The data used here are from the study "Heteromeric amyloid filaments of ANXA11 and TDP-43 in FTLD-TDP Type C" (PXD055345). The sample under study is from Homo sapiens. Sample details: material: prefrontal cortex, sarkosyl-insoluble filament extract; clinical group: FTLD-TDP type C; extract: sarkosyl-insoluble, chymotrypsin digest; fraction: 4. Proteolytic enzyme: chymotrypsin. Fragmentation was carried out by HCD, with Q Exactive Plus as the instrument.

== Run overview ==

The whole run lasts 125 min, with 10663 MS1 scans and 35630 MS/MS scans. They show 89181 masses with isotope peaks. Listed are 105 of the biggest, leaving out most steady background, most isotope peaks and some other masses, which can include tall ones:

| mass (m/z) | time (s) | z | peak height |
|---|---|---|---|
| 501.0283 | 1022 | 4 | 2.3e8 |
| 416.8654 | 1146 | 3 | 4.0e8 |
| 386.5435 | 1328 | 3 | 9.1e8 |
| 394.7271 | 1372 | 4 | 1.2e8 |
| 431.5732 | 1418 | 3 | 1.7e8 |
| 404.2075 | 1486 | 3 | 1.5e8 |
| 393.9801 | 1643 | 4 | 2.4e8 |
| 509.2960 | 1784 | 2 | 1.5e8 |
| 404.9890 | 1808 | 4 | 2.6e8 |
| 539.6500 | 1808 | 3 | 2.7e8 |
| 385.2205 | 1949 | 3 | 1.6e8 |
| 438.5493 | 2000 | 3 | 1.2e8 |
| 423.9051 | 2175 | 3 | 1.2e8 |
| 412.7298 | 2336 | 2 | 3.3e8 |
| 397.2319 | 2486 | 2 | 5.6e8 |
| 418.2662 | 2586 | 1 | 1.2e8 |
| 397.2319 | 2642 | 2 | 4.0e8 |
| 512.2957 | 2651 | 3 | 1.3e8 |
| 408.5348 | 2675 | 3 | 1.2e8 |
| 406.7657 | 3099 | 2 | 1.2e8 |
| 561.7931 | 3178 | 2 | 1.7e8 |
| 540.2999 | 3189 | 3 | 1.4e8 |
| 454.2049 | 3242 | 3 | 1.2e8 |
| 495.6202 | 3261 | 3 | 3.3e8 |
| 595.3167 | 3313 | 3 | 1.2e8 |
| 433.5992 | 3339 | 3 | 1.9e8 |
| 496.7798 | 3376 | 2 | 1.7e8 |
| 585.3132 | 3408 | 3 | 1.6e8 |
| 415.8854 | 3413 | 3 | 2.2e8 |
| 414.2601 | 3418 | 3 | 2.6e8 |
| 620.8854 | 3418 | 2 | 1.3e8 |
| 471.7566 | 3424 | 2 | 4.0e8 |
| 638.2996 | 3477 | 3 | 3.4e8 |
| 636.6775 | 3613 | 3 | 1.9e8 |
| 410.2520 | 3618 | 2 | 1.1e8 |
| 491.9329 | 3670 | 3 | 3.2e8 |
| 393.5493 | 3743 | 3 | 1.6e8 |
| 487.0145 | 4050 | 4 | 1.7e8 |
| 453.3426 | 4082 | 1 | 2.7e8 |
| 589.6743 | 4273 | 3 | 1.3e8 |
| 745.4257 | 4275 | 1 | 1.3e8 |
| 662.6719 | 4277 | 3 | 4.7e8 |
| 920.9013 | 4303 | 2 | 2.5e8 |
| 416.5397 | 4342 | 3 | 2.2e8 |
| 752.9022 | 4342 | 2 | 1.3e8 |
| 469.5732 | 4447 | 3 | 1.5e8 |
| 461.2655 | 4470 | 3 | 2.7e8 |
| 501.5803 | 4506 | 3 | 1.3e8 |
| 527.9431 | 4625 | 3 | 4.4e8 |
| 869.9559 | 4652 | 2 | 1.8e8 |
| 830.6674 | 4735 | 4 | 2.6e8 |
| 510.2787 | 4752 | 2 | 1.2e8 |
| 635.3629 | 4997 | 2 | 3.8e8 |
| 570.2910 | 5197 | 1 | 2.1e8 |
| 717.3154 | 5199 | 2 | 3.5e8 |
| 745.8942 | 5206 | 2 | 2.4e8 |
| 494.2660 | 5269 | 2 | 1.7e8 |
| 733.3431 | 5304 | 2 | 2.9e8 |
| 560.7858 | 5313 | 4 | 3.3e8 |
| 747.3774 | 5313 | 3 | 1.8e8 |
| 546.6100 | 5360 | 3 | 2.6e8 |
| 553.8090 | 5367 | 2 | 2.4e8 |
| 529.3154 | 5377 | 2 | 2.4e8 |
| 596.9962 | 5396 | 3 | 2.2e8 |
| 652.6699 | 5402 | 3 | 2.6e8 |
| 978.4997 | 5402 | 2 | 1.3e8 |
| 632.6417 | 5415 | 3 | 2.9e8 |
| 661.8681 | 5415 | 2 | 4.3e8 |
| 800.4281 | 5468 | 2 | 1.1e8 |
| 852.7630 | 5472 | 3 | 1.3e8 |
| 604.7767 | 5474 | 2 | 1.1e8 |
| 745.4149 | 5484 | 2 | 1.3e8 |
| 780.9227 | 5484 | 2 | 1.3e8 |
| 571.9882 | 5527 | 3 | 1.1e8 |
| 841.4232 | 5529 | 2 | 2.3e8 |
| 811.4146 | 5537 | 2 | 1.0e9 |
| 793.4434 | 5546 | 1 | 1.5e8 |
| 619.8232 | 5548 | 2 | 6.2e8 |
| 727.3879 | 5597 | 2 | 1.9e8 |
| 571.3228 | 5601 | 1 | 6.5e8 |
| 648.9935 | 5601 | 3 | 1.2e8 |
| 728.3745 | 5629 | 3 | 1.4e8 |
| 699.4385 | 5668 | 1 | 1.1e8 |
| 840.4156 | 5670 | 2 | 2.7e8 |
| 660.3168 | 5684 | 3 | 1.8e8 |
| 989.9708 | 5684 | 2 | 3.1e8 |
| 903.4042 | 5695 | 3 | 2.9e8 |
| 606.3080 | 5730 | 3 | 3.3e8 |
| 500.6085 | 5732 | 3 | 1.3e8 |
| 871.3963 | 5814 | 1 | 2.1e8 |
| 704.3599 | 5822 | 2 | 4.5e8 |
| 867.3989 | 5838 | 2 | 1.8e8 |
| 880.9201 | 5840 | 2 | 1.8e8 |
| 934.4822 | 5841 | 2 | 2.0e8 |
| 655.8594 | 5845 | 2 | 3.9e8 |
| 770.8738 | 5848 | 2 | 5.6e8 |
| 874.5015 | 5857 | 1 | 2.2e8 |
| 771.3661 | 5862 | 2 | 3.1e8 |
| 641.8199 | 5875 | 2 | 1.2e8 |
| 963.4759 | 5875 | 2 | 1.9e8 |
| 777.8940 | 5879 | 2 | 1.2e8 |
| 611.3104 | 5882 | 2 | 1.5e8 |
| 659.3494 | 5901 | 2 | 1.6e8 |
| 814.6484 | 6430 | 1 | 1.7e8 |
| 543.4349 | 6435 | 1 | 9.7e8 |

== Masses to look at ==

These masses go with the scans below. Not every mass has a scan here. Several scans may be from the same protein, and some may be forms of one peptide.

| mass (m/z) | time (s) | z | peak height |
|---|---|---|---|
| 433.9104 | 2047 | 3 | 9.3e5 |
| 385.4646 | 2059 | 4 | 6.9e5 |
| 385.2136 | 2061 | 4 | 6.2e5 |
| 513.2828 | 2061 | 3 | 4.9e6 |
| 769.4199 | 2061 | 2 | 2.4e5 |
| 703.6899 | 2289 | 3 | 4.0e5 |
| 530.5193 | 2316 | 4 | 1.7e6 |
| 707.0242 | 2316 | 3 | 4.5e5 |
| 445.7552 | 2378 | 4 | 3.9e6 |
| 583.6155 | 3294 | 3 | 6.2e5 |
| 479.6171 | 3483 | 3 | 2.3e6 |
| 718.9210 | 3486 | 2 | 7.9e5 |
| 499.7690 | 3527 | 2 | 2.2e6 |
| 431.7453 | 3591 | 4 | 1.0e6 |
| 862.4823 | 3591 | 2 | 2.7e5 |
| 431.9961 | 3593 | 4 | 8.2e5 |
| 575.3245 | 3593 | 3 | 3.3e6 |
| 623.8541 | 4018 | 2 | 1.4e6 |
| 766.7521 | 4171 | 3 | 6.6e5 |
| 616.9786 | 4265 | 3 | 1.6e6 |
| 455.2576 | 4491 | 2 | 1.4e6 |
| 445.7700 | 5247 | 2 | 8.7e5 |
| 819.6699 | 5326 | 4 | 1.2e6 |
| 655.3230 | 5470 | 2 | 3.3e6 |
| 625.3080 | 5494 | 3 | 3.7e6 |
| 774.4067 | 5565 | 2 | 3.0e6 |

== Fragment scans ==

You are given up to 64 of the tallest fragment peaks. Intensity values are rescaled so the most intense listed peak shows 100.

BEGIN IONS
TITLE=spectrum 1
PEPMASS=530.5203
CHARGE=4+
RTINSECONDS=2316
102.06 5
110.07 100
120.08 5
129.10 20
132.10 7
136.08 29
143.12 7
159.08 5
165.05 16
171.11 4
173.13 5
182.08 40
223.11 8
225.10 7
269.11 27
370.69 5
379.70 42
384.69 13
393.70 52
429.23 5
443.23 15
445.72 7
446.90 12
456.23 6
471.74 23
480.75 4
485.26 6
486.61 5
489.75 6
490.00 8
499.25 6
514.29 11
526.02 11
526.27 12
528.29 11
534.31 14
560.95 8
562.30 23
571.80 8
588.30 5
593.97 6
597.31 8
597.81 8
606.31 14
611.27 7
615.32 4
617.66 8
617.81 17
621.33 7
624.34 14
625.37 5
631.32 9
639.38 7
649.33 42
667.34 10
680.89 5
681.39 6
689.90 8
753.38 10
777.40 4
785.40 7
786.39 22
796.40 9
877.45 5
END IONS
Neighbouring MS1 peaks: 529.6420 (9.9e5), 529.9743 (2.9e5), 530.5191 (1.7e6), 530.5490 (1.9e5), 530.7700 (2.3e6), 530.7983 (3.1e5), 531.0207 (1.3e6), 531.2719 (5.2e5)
Proposed sequence: RIYESHVGISSHEGKVASY
Conf.: 99%
Could also be: n/a
Protein: 1,4-alpha-glucan-branching enzyme (GBE1, Q04446)
Labelled peaks:
  182.08 y1
  269.11 y2
  624.34 y6
  753.38 y7
  445.72 y8++
  617.81 y12++
  667.34 y13++
  562.30 b4
  649.33 b5
  786.39 b6
  393.70 b6++
  443.23 b7++
  471.74 b8++
  528.29 b9++
  571.80 b10++
  615.32 b11++
  456.23 b12+++
  499.25 b13+++
  560.95 b15+++
  593.97 b16+++
  617.66 b17+++
  631.32 b5-H2O
  384.69 b6-H2O++
  606.31 b11-H2O++
  534.31 a4
  621.33 a5
  526.02 prec-H2O++++
  526.27 prec-NH3++++
  143.12 internal-GI-CO
  159.08 internal-AS
  171.11 internal-GI
  225.10 internal-SH
  102.06 E immonium
  110.07 H immonium
  136.08 Y immonium

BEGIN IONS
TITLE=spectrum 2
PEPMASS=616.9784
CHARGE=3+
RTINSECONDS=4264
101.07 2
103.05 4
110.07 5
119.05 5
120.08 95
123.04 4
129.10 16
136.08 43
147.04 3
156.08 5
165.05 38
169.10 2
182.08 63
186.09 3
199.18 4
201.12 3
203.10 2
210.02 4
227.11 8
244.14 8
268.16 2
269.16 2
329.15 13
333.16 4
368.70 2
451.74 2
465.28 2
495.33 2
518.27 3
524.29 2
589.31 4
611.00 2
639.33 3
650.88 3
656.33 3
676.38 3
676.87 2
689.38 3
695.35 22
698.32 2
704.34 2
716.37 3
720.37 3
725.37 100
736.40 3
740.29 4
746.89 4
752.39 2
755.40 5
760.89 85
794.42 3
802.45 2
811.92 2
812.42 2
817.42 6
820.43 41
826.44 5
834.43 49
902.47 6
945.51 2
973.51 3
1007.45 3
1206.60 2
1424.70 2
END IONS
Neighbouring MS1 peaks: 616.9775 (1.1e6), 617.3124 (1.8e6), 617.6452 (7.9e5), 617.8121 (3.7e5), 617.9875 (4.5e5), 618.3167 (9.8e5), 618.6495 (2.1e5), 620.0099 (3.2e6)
Proposed sequence: SRPAPADVPRVSTDAFY
Conf.: 90%
Could also be: n/a
Protein: Junctional cadherin 5-associated protein (JCAD, Q9P266)
Labelled peaks:
  182.08 y1
  329.15 y2
  244.14 b2
  695.35 b7
  524.29 b10++
  725.37 b14++
  760.89 b15++
  834.43 b16++
  227.11 b2-NH3
  716.37 b14-H2O++
  169.10 internal-PA
  656.33 internal-PRVSTD
  120.08 F immonium
  136.08 Y immonium

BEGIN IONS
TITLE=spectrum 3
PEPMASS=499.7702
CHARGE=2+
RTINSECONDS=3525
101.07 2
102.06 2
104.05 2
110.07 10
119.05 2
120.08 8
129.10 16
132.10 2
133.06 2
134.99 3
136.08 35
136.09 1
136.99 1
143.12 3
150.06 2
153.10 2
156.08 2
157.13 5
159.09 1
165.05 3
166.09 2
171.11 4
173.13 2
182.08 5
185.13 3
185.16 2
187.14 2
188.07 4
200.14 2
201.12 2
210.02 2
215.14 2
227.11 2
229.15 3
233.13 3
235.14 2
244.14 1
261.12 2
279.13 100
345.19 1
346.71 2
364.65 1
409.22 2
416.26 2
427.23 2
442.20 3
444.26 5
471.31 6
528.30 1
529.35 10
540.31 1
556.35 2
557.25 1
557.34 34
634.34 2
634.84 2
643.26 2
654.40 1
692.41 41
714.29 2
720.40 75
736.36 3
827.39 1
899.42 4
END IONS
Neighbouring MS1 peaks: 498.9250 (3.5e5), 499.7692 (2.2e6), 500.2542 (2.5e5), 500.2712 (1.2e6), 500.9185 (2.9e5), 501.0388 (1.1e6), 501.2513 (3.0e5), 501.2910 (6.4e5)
Proposed sequence: SRTVLYPY
Conf.: 95%
Could also be: n/a
Protein: 2',5'-phosphodiesterase 12 (PDE12, Q6L8Q7)
Labelled peaks:
  182.08 y1
  279.13 y2
  442.20 y3
  244.14 b2
  345.19 b3
  444.26 b4
  557.34 b5
  720.40 b6
  261.12 y2-H2O
  227.11 b2-NH3
  427.23 b4-NH3
  540.31 b5-NH3
  416.26 a4
  529.35 a5
  692.41 a6
  173.13 internal-TV-CO
  201.12 internal-TV
  136.08 Y immonium

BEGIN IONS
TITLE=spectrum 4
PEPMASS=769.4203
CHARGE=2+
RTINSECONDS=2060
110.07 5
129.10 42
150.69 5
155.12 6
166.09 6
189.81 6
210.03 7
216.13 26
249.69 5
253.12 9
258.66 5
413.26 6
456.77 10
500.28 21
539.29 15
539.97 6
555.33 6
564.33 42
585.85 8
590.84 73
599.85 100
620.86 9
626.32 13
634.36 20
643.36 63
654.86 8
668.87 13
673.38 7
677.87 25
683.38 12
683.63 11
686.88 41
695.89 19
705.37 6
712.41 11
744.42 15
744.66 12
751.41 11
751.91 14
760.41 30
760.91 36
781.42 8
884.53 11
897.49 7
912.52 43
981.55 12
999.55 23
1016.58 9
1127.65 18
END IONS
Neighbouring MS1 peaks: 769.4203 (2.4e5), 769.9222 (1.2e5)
Proposed sequence: KQRVEASISKASSF
Conf.: 99%
Could also be: n/a
Protein: Complement C4-B (C4B, P0C0L5)
Labelled peaks:
  166.09 y1
  253.12 y2
  539.29 y5
  626.32 y6
  897.49 y9
  705.37 y13++
  413.26 b3
  712.41 b6
  912.52 b8
  456.77 b8++
  999.55 b9
  500.28 b9++
  1127.65 b10
  564.33 b10++
  599.85 b11++
  643.36 b12++
  686.88 b13++
  781.42 b7-H2O
  981.55 b9-H2O
  555.33 b10-H2O++
  590.84 b11-H2O++
  634.36 b12-H2O++
  677.87 b13-H2O++
  760.41 prec-H2O++
  760.91 prec-NH3++
  216.13 internal-SK

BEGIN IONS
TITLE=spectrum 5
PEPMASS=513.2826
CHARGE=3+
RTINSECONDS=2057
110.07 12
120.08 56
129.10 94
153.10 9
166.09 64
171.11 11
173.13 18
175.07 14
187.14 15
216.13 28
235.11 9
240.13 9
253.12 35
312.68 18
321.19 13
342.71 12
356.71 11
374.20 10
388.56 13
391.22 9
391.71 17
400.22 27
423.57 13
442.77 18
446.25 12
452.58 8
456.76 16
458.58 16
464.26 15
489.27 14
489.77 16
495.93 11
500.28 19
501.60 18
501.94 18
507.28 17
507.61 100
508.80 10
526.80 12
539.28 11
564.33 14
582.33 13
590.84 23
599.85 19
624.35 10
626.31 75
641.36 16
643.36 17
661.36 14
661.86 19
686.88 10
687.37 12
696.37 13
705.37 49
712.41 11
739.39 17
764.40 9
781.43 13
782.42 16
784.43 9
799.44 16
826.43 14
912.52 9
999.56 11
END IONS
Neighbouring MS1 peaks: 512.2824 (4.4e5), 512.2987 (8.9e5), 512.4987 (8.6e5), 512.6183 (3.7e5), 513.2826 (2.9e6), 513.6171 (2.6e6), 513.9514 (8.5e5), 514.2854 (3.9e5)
The same neutral mass as scan 4, at another charge and at about the same time. Shared peaks include that scan's b11++, b12++, b13++, y1, y2, y5, y6 and y13++.
Proposed sequence: KQRVEASISKASSF
Conf.: 99%
Could also be: n/a
Protein: Complement C4-B (C4B, P0C0L5)
Labelled peaks:
  166.09 y1
  253.12 y2
  539.28 y5
  626.31 y6
  739.39 y7
  826.43 y8
  705.37 y13++
  321.19 b5++
  712.41 b6
  356.71 b6++
  799.44 b7
  400.22 b7++
  912.52 b8
  456.76 b8++
  999.56 b9
  500.28 b9++
  564.33 b10++
  599.85 b11++
  643.36 b12++
  686.88 b13++
  235.11 y2-H2O
  696.37 y13-H2O++
  240.13 b2-NH3
  120.08 b2-H2O++
  624.35 b5-NH3
  312.68 b5-NH3++
  781.43 b7-H2O
  782.42 b7-NH3
  391.22 b7-H2O++
  391.71 b7-NH3++
  590.84 b11-H2O++
  507.28 prec-H2O+++
  507.61 prec-NH3+++
  175.07 internal-SS
  216.13 internal-SK
  374.20 internal-SKAS

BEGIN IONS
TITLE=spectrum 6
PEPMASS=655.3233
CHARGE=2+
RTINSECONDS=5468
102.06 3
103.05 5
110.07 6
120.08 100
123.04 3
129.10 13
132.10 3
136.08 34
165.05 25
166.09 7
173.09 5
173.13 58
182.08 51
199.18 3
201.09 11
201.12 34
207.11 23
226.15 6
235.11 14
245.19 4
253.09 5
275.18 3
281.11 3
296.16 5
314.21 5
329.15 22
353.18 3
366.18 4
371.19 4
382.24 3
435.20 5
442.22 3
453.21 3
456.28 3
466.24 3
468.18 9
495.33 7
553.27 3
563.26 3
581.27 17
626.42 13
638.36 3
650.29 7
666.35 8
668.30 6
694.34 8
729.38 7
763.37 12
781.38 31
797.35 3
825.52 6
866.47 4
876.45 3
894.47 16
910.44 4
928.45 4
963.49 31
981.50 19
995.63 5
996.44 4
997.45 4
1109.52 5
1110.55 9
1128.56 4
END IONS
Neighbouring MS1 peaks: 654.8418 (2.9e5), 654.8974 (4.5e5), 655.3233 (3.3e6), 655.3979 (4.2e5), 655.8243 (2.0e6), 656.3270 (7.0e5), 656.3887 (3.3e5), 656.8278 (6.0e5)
Proposed sequence: SLLSQHDISFY
Conf.: 99%
Could also be: n/a
Protein: 2',5'-phosphodiesterase 12 (PDE12, Q6L8Q7)
Labelled peaks:
  182.08 y1
  329.15 y2
  996.44 y8
  1109.52 y9
  201.12 b2
  314.21 b3
  666.35 b6
  781.38 b7
  894.47 b8
  981.50 b9
  1128.56 b10
  763.37 b7-H2O
  876.45 b8-H2O
  963.49 b9-H2O
  1110.55 b10-H2O
  173.13 a2
  638.36 a6
  866.47 a8
  207.11 internal-SF-CO
  235.11 internal-SF
  253.09 internal-HD
  366.18 internal-HDI
  453.21 internal-HDIS
  466.24 internal-LSQH
  468.18 internal-SQHD
  110.07 H immonium
  120.08 F immonium
  136.08 Y immonium

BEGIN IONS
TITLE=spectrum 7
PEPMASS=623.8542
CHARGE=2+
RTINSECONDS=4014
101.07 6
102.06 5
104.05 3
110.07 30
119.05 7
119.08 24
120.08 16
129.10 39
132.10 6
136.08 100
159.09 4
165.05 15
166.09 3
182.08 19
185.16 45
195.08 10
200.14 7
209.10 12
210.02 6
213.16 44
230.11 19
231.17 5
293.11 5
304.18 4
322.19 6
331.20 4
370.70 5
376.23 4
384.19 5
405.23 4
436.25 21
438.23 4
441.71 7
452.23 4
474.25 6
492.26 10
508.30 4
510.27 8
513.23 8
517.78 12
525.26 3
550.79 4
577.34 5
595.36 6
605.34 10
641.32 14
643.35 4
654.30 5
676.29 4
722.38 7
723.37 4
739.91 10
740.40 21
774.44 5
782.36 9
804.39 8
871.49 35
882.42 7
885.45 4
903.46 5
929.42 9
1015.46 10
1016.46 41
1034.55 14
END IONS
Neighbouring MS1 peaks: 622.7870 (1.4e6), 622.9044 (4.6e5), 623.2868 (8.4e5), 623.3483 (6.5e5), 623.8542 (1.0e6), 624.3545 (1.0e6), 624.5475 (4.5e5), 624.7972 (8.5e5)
Proposed sequence: VLYPSAQEKVL
Conf.: 99%
Could also be: n/a
Protein: 2',5'-phosphodiesterase 12 (PDE12, Q6L8Q7)
Labelled peaks:
  132.10 y1
  231.17 y2
  774.44 y7
  871.49 y8
  436.25 y8++
  1034.55 y9
  517.78 y9++
  213.16 b2
  376.23 b3
  185.16 a2
  513.23 internal-PSAQE
  641.32 internal-PSAQEK
  101.07 Q immonium
  102.06 E immonium
  136.08 Y immonium

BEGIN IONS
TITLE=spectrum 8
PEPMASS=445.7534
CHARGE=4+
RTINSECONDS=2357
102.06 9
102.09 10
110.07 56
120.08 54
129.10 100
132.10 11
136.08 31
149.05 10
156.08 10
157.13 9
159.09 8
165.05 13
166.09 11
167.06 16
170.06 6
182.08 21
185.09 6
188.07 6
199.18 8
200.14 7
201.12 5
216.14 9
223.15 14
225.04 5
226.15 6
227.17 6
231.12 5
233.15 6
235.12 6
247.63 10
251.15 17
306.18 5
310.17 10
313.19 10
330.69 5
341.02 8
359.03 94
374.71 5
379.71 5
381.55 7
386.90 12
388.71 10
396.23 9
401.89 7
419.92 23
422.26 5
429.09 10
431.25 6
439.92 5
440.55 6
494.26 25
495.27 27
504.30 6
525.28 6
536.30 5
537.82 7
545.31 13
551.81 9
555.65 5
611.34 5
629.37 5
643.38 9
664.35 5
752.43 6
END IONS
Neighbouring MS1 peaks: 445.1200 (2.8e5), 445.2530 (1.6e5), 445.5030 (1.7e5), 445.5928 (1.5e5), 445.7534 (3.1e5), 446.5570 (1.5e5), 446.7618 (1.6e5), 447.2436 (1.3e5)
Proposed sequence: HLLGKEGPRTPVPSKY with an M+1 precursor
Conf.: 90%
Could also be: n/a
Protein: Coatomer subunit gamma-2 (COPG2, Q9UBF2)
Labelled peaks:
  182.08 y1
  310.17 y2
  494.26 y4
  247.63 y4++
  251.15 b2
  545.31 b10++
  396.23 b11+++
  643.38 b12++
  330.69 b6-H2O++
  536.30 b10-H2O++
  223.15 a2
  313.19 internal-PSK
  102.06 E immonium
  110.07 H immonium
  136.08 Y immonium

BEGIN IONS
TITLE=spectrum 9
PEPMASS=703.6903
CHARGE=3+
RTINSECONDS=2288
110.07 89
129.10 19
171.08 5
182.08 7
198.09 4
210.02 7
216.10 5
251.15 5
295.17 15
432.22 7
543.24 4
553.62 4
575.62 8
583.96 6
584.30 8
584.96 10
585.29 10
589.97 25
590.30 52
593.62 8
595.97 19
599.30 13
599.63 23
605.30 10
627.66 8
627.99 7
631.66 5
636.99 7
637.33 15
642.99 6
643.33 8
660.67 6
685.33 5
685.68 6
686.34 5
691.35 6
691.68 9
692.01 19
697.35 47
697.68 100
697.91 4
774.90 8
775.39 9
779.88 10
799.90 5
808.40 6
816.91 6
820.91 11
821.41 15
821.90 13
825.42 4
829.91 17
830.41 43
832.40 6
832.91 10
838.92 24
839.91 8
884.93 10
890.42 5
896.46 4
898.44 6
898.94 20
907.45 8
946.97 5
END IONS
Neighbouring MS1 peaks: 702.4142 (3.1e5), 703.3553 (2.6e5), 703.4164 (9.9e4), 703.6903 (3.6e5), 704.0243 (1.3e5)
Proposed sequence: QSTKDSSKRIC[Carbamidomethyl]VANTHLY with an M+1 precursor
Conf.: 90%
Could also be: n/a
Protein: 2',5'-phosphodiesterase 12 (PDE12, Q6L8Q7)
Labelled peaks:
  182.08 y1
  295.17 y2
  432.22 y3
  774.90 y13++
  832.40 y14++
  896.46 y15++
  946.97 y16++
  631.66 y16+++
  660.67 y17+++
  216.10 b2
  838.92 b15++
  907.45 b16++
  198.09 b2-H2O
  543.24 b5-NH3
  637.33 b11-H2O++
  779.88 b14-NH3++
  829.91 b15-H2O++
  830.41 b15-NH3++
  898.44 b16-H2O++
  898.94 b16-NH3++
  697.35 prec-H2O+++
  697.68 prec-NH3+++
  251.15 internal-HL
  110.07 H immonium
  775.39 y13++ iso1
  832.91 y14++ iso1

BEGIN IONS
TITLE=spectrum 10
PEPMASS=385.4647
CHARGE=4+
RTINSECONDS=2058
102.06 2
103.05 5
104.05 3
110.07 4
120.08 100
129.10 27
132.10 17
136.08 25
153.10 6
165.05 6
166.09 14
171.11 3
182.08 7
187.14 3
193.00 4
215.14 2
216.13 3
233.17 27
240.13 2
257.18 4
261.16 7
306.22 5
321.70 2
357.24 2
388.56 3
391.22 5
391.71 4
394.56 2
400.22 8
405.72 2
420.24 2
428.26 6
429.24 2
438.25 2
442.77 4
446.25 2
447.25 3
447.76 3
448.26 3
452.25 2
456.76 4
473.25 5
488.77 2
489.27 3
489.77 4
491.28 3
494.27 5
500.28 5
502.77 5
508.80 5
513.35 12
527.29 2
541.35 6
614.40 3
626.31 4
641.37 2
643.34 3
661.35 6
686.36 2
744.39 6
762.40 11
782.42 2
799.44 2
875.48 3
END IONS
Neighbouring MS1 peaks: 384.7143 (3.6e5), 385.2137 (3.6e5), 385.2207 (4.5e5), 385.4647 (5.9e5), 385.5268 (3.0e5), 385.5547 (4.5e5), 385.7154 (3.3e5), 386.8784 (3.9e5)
Proposed sequence: KQRVEASISKASSF with an M+1 precursor
Conf.: 90%
Could also be: n/a
Protein: Complement C4-B (C4B, P0C0L5)
Labelled peaks:
  166.09 y1
  626.31 y6
  641.37 b5
  799.44 b7
  400.22 b7++
  456.76 b8++
  500.28 b9++
  429.24 b12+++
  240.13 b2-NH3
  120.08 b2-H2O++
  782.42 b7-NH3
  391.22 b7-H2O++
  391.71 b7-NH3++
  447.76 b8-H2O++
  491.28 b9-H2O++
  102.06 E immonium
  448.26 b8-H2O++ iso1

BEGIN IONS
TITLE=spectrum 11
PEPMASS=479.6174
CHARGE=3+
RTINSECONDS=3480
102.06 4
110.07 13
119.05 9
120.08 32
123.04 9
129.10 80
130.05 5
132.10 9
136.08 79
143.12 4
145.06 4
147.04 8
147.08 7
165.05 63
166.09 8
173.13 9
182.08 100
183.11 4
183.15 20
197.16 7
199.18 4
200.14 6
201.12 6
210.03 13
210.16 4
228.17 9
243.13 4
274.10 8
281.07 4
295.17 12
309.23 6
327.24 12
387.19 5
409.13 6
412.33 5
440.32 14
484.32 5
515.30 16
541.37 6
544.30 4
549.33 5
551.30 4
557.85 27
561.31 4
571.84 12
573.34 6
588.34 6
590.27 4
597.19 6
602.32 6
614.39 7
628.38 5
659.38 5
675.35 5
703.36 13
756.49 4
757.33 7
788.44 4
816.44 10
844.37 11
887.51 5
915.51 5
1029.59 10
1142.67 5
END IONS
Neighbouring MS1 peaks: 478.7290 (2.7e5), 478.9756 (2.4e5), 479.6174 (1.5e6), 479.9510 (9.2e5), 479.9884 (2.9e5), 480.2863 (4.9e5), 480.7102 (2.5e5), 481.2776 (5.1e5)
Proposed sequence: KVVITSKSGEILY
Conf.: 99%
Could also be: n/a
Protein: 1,4-alpha-glucan-branching enzyme (GBE1, Q04446)
Labelled peaks:
  182.08 y1
  295.17 y2
  228.17 b2
  327.24 b3
  440.32 b4
  541.37 b5
  756.49 b7
  1029.59 b10
  515.30 b10++
  1142.67 b11
  571.84 b11++
  628.38 b12++
  210.16 b2-H2O
  309.23 b3-H2O
  412.33 a4
  274.10 internal-SGE
  387.19 internal-SGEI
  102.06 E immonium
  136.08 Y immonium

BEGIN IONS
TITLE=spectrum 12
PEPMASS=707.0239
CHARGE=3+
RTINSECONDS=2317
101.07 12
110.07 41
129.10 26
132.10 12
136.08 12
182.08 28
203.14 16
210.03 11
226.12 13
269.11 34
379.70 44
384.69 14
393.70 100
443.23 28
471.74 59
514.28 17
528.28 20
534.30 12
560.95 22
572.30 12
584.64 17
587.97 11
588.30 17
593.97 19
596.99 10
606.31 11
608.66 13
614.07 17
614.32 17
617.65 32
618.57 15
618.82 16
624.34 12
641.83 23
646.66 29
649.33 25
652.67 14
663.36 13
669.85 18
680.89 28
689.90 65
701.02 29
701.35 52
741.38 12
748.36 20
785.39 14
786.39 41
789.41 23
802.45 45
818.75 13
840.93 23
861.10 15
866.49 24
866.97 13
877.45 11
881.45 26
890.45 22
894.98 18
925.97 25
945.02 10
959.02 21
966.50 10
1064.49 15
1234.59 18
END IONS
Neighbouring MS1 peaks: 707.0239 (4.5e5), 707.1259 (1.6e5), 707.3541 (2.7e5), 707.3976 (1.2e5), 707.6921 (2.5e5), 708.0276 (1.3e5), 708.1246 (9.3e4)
The same neutral mass as scan 1, at another charge and at about the same time. Shared peaks include scan 1's b6, b6++, b7++, b8++, b9++, y1, y2 and y6.
Proposed sequence: RIYESHVGISSHEGKVASY
Conf.: 99%
Could also be: n/a
Protein: 1,4-alpha-glucan-branching enzyme (GBE1, Q04446)
Labelled peaks:
  182.08 y1
  269.11 y2
  624.34 y6
  890.45 y8
  1064.49 y10
  1234.59 y12
  649.33 b5
  786.39 b6
  393.70 b6++
  443.23 b7++
  471.74 b8++
  528.28 b9++
  748.36 b13++
  840.93 b15++
  925.97 b17++
  384.69 b6-H2O++
  606.31 b11-H2O++
  881.45 b16-H2O++
  701.02 prec-H2O+++
  701.35 prec-NH3+++
  110.07 H immonium
  136.08 Y immonium

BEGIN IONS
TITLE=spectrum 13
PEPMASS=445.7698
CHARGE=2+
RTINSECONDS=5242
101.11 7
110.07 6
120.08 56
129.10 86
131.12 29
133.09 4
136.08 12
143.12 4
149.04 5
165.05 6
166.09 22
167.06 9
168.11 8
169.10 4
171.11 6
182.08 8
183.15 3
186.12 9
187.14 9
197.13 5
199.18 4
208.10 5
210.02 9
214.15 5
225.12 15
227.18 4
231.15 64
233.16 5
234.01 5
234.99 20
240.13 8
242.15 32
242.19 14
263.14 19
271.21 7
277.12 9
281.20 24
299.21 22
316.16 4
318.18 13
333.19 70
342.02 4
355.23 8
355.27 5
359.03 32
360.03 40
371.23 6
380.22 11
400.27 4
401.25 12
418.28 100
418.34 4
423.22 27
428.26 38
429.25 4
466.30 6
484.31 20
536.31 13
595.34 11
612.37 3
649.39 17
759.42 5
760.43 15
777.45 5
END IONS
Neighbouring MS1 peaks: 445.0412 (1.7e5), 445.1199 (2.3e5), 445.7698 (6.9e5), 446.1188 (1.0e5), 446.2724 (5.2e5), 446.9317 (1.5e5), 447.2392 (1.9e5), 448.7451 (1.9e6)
Proposed sequence: IQLLKEF
Conf.: 90%
Could also be: n/a
Protein: 1,4-alpha-glucan-branching enzyme (GBE1, Q04446)
Labelled peaks:
  166.09 y1
  423.22 y3
  536.31 y4
  649.39 y5
  777.45 y6
  242.15 b2
  355.23 b3
  277.12 y2-H2O
  760.43 y6-NH3
  380.22 y6-H2O++
  225.12 b2-NH3
  214.15 a2
  355.27 internal-LLK
  371.23 internal-LKE
  484.31 internal-LLKE
  101.11 K immonium
  120.08 F immonium

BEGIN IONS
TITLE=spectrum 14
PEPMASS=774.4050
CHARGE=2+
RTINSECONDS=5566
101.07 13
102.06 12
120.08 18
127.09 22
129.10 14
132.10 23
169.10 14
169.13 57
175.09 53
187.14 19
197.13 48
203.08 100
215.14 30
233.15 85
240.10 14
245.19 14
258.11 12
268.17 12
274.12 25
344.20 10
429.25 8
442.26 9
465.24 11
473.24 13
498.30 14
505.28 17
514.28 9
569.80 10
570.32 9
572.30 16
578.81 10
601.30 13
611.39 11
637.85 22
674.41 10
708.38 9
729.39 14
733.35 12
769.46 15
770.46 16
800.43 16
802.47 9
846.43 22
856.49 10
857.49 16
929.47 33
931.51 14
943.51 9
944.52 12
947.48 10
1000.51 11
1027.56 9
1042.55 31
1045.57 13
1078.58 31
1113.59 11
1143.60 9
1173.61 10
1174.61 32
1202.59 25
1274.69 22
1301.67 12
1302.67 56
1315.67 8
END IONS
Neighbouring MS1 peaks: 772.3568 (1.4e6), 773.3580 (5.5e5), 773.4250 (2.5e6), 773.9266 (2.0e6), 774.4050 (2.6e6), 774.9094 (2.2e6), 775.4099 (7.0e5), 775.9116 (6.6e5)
Proposed sequence: AMAPVFEQKAEITL
Conf.: 90%
Could also be: n/a
Protein: Coatomer subunit gamma-2 (COPG2, Q9UBF2)
Labelled peaks:
  132.10 y1
  233.15 y2
  674.41 y6
  802.47 y7
  931.51 y8
  1078.58 y9
  1274.69 y11
  637.85 y11++
  203.08 b2
  274.12 b3
  1202.59 b11
  1315.67 b12
  215.14 y2-H2O
  175.09 a2
  268.17 internal-APV
  344.20 internal-PVF
  473.24 internal-PVFE
  601.30 internal-PVFEQ
  729.39 internal-PVFEQK
  101.07 Q immonium
  102.06 E immonium
  120.08 F immonium
Likely co-fragmented peptide: RLLDISASSTEQIL [z=2] - y2 245.19, b4 498.30, b5 611.39, b7 769.46, b8 856.49, b9 943.51, b11 1173.61, b12 1301.67

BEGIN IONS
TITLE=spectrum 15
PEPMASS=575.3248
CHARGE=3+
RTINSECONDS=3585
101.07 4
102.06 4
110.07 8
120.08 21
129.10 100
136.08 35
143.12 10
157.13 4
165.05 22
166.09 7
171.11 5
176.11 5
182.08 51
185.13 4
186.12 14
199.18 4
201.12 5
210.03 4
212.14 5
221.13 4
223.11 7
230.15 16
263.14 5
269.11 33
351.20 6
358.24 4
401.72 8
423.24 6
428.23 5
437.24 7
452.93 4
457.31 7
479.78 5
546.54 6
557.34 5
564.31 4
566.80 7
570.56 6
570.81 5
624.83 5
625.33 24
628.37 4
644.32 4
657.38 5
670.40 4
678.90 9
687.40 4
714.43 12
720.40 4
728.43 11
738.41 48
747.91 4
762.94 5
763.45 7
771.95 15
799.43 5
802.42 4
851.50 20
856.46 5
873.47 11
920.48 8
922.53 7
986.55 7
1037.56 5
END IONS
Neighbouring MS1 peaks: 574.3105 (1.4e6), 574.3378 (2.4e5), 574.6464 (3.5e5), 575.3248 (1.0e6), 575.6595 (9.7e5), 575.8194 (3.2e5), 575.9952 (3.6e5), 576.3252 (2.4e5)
Proposed sequence: TKKVTEDALIRTVSY
Conf.: 99%
Could also be: n/a
Protein: 2',5'-phosphodiesterase 12 (PDE12, Q6L8Q7)
Labelled peaks:
  182.08 y1
  269.11 y2
  625.33 y5
  738.41 y6
  851.50 y7
  922.53 y8
  1037.56 y9
  747.91 y13++
  230.15 b2
  358.24 b3
  457.31 b4
  687.40 b6
  802.42 b7
  401.72 b7++
  873.47 b8
  437.24 b8++
  986.55 b9
  628.37 b11++
  678.90 b12++
  728.43 b13++
  771.95 b14++
  720.40 y6-H2O
  212.14 b2-H2O
  171.11 b3-NH3++
  428.23 b8-H2O++
  762.94 b14-H2O++
  157.13 internal-AL-CO
  185.13 internal-AL
  201.12 internal-VT
  102.06 E immonium
  136.08 Y immonium

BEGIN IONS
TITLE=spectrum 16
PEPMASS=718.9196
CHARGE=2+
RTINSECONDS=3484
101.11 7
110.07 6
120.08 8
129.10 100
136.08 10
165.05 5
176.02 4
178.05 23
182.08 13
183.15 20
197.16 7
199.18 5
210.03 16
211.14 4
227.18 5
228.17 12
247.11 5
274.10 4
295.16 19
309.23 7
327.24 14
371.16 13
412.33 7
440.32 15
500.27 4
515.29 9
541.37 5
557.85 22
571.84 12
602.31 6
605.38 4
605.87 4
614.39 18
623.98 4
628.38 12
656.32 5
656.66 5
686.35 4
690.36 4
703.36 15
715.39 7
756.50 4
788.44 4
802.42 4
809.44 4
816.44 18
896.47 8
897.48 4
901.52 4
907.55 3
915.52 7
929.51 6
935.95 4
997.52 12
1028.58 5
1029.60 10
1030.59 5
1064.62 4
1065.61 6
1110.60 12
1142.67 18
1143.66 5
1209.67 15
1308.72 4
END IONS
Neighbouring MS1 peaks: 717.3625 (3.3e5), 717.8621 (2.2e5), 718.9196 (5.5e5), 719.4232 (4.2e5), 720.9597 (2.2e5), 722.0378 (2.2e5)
The same neutral mass as scan 11, in a different charge state and at about the same time. The peaks in common include that scan's b5, b7, b10, b11, b11++, b12++, y1 and y2.
Proposed sequence: KVVITSKSGEILY
Conf.: 99%
Could also be: n/a
Protein: 1,4-alpha-glucan-branching enzyme (GBE1, Q04446)
Labelled peaks:
  182.08 y1
  295.16 y2
  809.44 y7
  896.47 y8
  997.52 y9
  1110.60 y10
  1209.67 y11
  228.17 b2
  327.24 b3
  440.32 b4
  541.37 b5
  756.50 b7
  1029.60 b10
  1142.67 b11
  571.84 b11++
  628.38 b12++
  211.14 b2-NH3
  309.23 b3-H2O
  101.11 a1
  412.33 a4
  274.10 internal-SGE
  136.08 Y immonium

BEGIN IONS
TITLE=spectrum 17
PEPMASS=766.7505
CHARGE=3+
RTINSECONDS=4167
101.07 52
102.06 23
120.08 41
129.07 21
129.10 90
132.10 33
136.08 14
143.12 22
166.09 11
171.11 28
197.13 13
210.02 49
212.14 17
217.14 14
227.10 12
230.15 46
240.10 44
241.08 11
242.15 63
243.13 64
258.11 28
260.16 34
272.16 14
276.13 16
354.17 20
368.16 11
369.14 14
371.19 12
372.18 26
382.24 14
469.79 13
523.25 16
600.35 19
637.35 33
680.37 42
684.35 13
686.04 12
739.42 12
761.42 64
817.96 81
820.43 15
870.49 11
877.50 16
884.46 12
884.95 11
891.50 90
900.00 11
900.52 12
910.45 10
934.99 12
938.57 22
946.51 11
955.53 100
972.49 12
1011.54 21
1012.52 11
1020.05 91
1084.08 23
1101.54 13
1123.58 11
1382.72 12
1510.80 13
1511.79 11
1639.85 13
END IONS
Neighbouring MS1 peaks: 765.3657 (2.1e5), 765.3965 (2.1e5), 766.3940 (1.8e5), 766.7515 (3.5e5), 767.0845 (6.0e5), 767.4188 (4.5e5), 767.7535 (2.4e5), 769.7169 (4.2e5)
Proposed sequence: VATKPEKLAPSRQDIFQEQL
Conf.: 90%
Could also be: n/a
Protein: Coatomer subunit gamma-2 (COPG2, Q9UBF2)
Labelled peaks:
  132.10 y1
  260.16 y2
  171.11 b2
  272.16 b3
  938.57 b9
  469.79 b9++
  761.42 b14++
  817.96 b15++
  891.50 b16++
  955.53 b17++
  1020.05 b18++
  1084.08 b19++
  242.15 y2-H2O
  243.13 y2-NH3
  371.19 y3-H2O
  372.18 y3-NH3
  382.24 b4-H2O
  946.51 b17-H2O++
  1011.54 b18-NH3++
  143.12 a2
  212.14 internal-TK-H2O
  227.10 internal-PE
  230.15 internal-TK
  240.10 internal-QE-H2O
  258.11 internal-QE
  276.13 internal-FQ
  101.07 Q immonium
  102.06 E immonium
  120.08 F immonium

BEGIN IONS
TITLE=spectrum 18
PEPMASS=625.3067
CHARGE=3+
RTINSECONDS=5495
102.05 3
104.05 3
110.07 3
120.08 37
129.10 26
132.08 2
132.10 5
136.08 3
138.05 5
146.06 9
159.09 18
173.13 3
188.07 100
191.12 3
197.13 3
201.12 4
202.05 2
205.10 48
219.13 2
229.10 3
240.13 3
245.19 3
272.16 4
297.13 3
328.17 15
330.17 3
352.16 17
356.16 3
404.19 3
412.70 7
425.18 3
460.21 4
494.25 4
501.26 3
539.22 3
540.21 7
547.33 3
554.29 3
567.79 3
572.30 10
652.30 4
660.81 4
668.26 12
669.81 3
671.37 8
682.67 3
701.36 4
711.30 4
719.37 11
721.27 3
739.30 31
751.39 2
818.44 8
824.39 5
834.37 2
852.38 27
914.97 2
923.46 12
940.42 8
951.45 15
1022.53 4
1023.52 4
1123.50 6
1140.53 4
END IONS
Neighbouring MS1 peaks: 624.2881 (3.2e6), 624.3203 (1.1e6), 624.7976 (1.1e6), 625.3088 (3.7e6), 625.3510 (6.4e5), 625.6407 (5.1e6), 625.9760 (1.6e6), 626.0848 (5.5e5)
Proposed sequence: AESHDQALVGDKSLAFW
Conf.: 99%
Could also be: n/a
Protein: 1,4-alpha-glucan-branching enzyme (GBE1, Q04446)
Labelled peaks:
  205.10 y1
  352.16 y2
  923.46 y8
  1022.53 y9
  425.18 b4
  540.21 b5
  668.26 b6
  739.30 b7
  852.38 b8
  951.45 b9
  1123.50 b11
  669.81 b13++
  834.37 b8-H2O
  660.81 b13-H2O++
  711.30 a7
  824.39 a8
  173.13 internal-SL-CO
  201.12 internal-SL
  272.16 internal-SLA
  102.05 E immonium
  110.07 H immonium
  120.08 F immonium
  159.09 W immonium

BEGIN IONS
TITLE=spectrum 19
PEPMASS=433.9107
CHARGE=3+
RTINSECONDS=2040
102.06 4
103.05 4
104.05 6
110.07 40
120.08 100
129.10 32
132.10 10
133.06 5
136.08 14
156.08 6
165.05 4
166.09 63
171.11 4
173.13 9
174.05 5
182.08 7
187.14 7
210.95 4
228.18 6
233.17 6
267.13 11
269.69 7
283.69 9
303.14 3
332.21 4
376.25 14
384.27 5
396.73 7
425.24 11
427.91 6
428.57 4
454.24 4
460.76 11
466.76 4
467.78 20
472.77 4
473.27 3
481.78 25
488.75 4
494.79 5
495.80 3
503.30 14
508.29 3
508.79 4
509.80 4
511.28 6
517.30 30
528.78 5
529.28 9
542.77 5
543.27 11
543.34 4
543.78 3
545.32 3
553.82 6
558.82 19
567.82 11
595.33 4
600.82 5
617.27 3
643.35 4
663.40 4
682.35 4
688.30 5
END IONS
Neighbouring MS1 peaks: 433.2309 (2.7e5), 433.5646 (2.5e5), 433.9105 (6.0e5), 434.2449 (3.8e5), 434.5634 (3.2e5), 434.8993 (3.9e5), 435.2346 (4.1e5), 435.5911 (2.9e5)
Proposed sequence: RIKQHEGLATF
Conf.: 99%
Could also be: n/a
Protein: 2',5'-phosphodiesterase 12 (PDE12, Q6L8Q7)
Labelled peaks:
  166.09 y1
  267.13 y2
  663.40 b5
  332.21 b5++
  396.73 b6++
  425.24 b7++
  481.78 b8++
  517.30 b9++
  567.82 b10++
  472.77 b8-H2O++
  473.27 b8-NH3++
  508.29 b9-H2O++
  508.79 b9-NH3++
  558.82 b10-H2O++
  427.91 prec-H2O+++
  171.11 internal-GL
  102.06 E immonium
  110.07 H immonium
  120.08 F immonium

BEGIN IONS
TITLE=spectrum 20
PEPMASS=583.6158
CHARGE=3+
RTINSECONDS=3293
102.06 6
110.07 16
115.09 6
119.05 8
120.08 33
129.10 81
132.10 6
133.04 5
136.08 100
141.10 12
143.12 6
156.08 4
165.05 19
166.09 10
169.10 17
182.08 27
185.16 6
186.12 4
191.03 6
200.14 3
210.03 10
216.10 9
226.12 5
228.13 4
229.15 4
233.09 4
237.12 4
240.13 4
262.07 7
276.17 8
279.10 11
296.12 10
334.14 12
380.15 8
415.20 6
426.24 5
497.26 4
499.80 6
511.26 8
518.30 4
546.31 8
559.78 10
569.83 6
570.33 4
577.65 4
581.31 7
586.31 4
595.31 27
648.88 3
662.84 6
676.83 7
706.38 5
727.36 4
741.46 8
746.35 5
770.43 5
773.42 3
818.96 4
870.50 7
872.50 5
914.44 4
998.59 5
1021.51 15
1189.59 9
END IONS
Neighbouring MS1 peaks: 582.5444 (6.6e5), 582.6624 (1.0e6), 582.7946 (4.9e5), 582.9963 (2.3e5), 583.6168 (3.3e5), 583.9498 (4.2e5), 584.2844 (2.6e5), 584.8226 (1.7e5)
Proposed sequence: FKLKSAC[Carbamidomethyl]GEPAYTNY
Conf.: 98%
Could also be: n/a
Protein: 2',5'-phosphodiesterase 12 (PDE12, Q6L8Q7)
Labelled peaks:
  182.08 y1
  296.12 y2
  276.17 b2
  1021.51 b9
  511.26 b9++
  559.78 b10++
  595.31 b11++
  676.83 b12++
  727.36 b13++
  279.10 y2-NH3
  380.15 y3-NH3
  186.12 b3-H2O++
  586.31 b11-H2O++
  141.10 internal-PA-CO
  169.10 internal-PA
  216.10 internal-TN
  102.06 E immonium
  120.08 F immonium
  133.04 C(cam) immonium
  136.08 Y immonium

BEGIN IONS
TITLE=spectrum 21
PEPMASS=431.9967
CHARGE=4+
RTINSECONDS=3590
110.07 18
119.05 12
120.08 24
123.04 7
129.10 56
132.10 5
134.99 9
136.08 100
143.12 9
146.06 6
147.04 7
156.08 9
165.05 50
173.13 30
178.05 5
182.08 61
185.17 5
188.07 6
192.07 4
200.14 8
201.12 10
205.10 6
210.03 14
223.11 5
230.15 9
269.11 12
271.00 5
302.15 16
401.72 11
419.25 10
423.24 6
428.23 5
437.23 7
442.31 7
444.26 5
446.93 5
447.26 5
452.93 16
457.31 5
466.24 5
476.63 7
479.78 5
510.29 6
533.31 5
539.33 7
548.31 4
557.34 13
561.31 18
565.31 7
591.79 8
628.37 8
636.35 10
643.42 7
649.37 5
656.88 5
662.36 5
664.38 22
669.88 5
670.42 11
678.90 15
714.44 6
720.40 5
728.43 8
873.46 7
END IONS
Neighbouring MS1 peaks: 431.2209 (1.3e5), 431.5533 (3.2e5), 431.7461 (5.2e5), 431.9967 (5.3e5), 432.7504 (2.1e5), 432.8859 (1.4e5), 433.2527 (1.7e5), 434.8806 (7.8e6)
Proposed sequence: TKKVTEDALIRTVSY with an M+1 precursor
Conf.: 99%
Could also be: n/a
Protein: 2',5'-phosphodiesterase 12 (PDE12, Q6L8Q7)
Labelled peaks:
  182.08 y1
  269.11 y2
  230.15 b2
  457.31 b4
  401.72 b7++
  873.46 b8
  437.23 b8++
  628.37 b11++
  419.25 b11+++
  678.90 b12++
  452.93 b12+++
  728.43 b13++
  720.40 y6-H2O
  428.23 b8-H2O++
  669.88 b12-H2O++
  444.26 internal-RTVS
  136.08 Y immonium

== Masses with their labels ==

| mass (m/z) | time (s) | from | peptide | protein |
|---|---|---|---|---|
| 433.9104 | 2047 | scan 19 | RIKQHEGLATF | PDE12 |
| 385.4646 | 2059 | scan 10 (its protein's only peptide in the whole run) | KQRVEASISKASSF with an M+1 precursor | C4B (rests on one peptide) |
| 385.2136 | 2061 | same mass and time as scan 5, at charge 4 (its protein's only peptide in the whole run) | KQRVEASISKASSF | C4B (rests on one peptide) |
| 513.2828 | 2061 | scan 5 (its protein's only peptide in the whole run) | KQRVEASISKASSF | C4B (rests on one peptide) |
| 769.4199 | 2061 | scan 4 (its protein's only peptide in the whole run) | KQRVEASISKASSF | C4B (rests on one peptide) |
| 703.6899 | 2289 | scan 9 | QSTKDSSKRIC[Carbamidomethyl]VANTHLY with an M+1 precursor | PDE12 |
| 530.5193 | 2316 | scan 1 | RIYESHVGISSHEGKVASY | GBE1 |
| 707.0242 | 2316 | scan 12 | RIYESHVGISSHEGKVASY | GBE1 |
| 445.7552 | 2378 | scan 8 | HLLGKEGPRTPVPSKY with an M+1 precursor | COPG2 |
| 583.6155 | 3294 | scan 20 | FKLKSAC[Carbamidomethyl]GEPAYTNY | PDE12 |
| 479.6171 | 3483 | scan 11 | KVVITSKSGEILY | GBE1 |
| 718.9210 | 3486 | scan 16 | KVVITSKSGEILY | GBE1 |
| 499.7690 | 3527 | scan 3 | SRTVLYPY | PDE12 |
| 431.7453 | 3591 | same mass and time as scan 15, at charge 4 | TKKVTEDALIRTVSY | PDE12 |
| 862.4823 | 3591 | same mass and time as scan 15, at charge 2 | TKKVTEDALIRTVSY | PDE12 |
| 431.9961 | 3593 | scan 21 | TKKVTEDALIRTVSY with an M+1 precursor | PDE12 |
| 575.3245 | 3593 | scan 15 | TKKVTEDALIRTVSY | PDE12 |
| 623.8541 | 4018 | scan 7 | VLYPSAQEKVL | PDE12 |
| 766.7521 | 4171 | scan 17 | VATKPEKLAPSRQDIFQEQL | COPG2 |
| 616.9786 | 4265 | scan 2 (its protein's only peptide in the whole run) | SRPAPADVPRVSTDAFY | JCAD (rests on one peptide) |
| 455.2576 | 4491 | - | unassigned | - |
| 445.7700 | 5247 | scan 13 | IQLLKEF | GBE1 |
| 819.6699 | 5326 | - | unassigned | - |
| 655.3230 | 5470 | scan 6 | SLLSQHDISFY | PDE12 |
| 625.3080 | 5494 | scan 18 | AESHDQALVGDKSLAFW | GBE1 |
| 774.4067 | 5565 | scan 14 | AMAPVFEQKAEITL | COPG2 |

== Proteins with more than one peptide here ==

- Scans 1, 11, 12, 13, 16 and 18: 4 peptides of 1,4-alpha-glucan-branching enzyme (GBE1, Q04446). These scans cover residues 143-155, 198-216, 444-450 and 477-493 of its 702 residues.
- Scans 3, 6, 7, 9, 15, 19, 20 and 21: 7 peptides of 2',5'-phosphodiesterase 12 (PDE12, Q6L8Q7). These scans cover residues 286-300, 313-320, 375-385, 392-402, 419-429, 441-458 and 538-552 of its 609 residues.
- Scans 8, 14 and 17: 3 peptides of Coatomer subunit gamma-2 (COPG2, Q9UBF2). These scans cover residues 457-472 and 582-615 of its 871 residues.